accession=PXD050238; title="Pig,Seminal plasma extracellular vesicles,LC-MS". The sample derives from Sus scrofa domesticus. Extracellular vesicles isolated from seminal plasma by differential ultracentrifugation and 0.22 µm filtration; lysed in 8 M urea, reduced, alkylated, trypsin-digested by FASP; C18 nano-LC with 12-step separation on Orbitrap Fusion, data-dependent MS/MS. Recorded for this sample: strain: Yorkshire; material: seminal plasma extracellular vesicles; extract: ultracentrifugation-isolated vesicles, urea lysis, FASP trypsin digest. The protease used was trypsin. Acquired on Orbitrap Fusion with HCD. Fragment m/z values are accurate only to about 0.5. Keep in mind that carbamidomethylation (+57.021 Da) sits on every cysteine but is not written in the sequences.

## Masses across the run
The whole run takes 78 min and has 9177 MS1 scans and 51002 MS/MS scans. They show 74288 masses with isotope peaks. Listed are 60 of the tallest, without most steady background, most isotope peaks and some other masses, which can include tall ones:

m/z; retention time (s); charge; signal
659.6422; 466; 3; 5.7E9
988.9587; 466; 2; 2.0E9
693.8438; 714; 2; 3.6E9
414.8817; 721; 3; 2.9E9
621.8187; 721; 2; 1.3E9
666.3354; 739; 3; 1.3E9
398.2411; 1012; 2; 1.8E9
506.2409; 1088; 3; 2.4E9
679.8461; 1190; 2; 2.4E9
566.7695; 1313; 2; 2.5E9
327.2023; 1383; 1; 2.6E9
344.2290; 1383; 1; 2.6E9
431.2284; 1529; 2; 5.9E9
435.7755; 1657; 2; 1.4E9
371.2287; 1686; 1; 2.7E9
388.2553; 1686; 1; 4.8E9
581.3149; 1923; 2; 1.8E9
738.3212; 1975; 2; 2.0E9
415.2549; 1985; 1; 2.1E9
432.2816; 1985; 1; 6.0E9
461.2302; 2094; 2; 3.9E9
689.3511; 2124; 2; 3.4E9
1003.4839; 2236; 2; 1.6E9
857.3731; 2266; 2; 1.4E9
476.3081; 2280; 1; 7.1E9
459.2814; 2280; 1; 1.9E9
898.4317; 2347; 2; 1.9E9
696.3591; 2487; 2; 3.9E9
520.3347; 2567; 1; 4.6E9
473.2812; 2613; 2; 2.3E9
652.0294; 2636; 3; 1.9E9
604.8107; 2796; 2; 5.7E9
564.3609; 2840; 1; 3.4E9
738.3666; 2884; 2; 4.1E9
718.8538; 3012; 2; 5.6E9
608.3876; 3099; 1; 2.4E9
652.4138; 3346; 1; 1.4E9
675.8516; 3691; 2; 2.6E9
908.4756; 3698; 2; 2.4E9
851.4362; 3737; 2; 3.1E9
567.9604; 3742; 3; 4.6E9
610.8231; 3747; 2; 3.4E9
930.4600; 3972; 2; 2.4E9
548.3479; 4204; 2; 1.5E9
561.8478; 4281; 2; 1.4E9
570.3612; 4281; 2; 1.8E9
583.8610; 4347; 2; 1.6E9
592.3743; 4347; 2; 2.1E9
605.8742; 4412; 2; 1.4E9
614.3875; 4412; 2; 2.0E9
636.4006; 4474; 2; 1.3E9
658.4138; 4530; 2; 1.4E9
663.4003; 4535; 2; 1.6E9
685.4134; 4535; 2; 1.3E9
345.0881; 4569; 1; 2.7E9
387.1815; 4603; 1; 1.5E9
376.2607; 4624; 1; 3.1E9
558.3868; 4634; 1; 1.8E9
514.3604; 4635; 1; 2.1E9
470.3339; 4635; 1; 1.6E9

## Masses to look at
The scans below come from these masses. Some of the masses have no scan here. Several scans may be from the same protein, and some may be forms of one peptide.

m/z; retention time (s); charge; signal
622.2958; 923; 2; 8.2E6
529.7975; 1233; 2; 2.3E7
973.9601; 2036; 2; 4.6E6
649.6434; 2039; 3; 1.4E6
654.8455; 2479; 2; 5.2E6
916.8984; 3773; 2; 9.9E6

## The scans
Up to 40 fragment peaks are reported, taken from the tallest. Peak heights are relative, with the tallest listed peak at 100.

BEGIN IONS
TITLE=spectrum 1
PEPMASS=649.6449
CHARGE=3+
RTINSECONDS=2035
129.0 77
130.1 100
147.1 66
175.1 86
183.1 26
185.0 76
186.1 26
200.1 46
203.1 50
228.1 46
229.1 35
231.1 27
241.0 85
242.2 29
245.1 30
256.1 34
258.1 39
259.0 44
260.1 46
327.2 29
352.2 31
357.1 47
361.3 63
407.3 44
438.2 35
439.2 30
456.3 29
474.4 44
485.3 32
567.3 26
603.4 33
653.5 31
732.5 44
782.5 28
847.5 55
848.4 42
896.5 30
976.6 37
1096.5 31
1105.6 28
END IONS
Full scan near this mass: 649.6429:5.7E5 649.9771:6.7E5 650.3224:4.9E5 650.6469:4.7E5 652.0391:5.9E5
What it could be:
1. QVVEQEEEEDEELTLK, probability 99%
From: Presenilin (A0A480YTG4)
Peak labels: y1 (147.1), a2 (200.1), b2 (228.1), y2 (260.1), b3 (327.2), y3 (361.3), b4-18 (438.2), b4 (456.3), y4 (474.4), b5-17 (567.3), y5 (603.4), y6 (732.5), y7 (847.5), y8 (976.6), y9 (1105.6)

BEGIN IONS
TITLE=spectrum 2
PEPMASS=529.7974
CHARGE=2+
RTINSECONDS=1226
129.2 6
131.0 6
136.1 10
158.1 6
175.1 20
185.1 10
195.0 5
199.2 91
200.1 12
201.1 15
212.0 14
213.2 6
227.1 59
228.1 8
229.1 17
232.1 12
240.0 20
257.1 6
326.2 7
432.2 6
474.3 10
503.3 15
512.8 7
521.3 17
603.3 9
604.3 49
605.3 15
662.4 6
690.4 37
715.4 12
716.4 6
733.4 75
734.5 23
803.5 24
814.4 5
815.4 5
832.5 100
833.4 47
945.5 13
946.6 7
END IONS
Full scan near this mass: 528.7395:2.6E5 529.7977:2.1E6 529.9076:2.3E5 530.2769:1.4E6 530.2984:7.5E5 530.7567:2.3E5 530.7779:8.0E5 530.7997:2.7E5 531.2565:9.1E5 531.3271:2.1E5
What it could be:
1. LLVETAQER, probability 99%
From: Presenilin (A0A480YTG4)
Peak labels: y1-17 (158.1), y1 (175.1), a2 (199.2), b2 (227.1), b3 (326.2), y3 (432.2), y4 (503.3), y5 (604.3), y5 isotope (605.3), y6-18 (715.4), y6 (733.4), y6 isotope (734.5), y7-18 (814.4), y7 (832.5), y7 isotope (833.4), y8 (945.5), y8 isotope (946.6)

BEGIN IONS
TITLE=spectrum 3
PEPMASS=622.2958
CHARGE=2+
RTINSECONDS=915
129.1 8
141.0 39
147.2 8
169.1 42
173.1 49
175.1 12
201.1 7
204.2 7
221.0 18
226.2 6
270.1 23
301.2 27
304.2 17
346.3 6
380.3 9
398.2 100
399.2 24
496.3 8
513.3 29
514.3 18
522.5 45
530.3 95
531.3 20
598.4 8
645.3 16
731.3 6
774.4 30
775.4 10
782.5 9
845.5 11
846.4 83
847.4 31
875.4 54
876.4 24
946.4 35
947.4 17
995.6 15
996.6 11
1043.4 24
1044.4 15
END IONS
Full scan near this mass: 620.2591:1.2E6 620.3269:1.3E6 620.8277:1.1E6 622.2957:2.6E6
What it could be:
1. SIPATEDPEER, probability 99%
From: Presenilin (A0A480YTG4)
Peak labels: a2 (173.1), y1 (175.1), b2 (201.1), a3 (270.1), y2 (304.2), y4-17 or y9-18^2 (513.3), y9^2 (522.5), y4 (530.3), y4 isotope (531.3), y5 (645.3), y6 (774.4), y6 isotope (775.4), y7 (875.4), y7 isotope (876.4), y8 (946.4), y8 isotope (947.4), y9 (1043.4), y9 isotope (1044.4)

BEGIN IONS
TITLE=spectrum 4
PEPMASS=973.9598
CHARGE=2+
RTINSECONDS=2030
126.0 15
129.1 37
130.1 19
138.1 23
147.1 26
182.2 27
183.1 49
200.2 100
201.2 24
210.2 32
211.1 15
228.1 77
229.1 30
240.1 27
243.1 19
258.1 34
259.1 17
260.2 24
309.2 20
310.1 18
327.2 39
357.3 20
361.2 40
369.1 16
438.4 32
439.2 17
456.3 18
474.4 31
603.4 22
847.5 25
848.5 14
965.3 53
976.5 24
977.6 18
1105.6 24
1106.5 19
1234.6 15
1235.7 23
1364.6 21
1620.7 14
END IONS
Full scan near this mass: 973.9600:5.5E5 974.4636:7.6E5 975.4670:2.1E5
The same neutral mass as scan 1, at another charge and at about the same time. The peaks in common include scan 1's y1, y2, y3, y4, y5, y7, y8 and y9.
What it could be:
1. QVVEQEEEEDEELTLK, probability 99%
From: Presenilin (A0A480YTG4)
Peak labels: y1-18 (129.1), y1 (147.1), a2 (200.2), b2-18 (210.2), b2 (228.1), y2 (260.2), b3-18 (309.2), b3 (327.2), y3 (361.2), b4-18 (438.4), b4 (456.3), y4 (474.4), y5 (603.4), y7 (847.5), y7 isotope (848.5), parent-18^2 (965.3), y8 (976.5), y8 isotope (977.6), y9 (1105.6), y9 isotope (1106.5), y10 (1234.6), y13 (1620.7)

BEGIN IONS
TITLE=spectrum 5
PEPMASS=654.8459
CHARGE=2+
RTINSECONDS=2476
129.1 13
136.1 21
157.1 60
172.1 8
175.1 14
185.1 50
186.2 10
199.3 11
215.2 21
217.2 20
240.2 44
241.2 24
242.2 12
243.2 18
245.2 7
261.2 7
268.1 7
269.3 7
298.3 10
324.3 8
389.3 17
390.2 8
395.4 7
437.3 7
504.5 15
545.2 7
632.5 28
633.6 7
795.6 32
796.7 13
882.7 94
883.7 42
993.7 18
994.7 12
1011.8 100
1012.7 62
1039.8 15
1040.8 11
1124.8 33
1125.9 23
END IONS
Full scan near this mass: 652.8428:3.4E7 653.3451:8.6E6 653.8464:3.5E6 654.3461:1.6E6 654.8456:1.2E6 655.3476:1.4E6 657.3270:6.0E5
What it could be:
1. ALIESYQN(+0.98)LTR, probability 95%
From: Abl interactor 1 (ABI1, A0A8D1T056)
Peak labels: imm Y (136.1), a2 or y1-18 (157.1), y1 (175.1), b2 (185.1), b3 (298.3), y3 (389.3), y4 (504.5), y5 (632.5), y5 isotope (633.6), y6 (795.6), y6 isotope (796.7), y7 (882.7), y7 isotope (883.7), y8-18 (993.7), y8-18 isotope (994.7), y8 (1011.8), y8 isotope (1012.7), y9 (1124.8), y9 isotope (1125.9)

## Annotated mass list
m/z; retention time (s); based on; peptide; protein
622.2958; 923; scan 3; SIPATEDPEER; Presenilin (A0A480YTG4)
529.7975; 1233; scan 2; LLVETAQER; Presenilin (A0A480YTG4)
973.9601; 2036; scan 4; QVVEQEEEEDEELTLK; Presenilin (A0A480YTG4)
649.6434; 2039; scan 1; QVVEQEEEEDEELTLK; Presenilin (A0A480YTG4)
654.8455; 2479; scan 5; ALIESYQN(+0.98)LTR; ABI1
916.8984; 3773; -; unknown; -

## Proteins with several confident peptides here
- Scans 1, 2, 3 and 4: 3 peptides of Presenilin (A0A480YTG4). These scans cover residues 62-77, 271-279 and 367-377 of its 467 residues.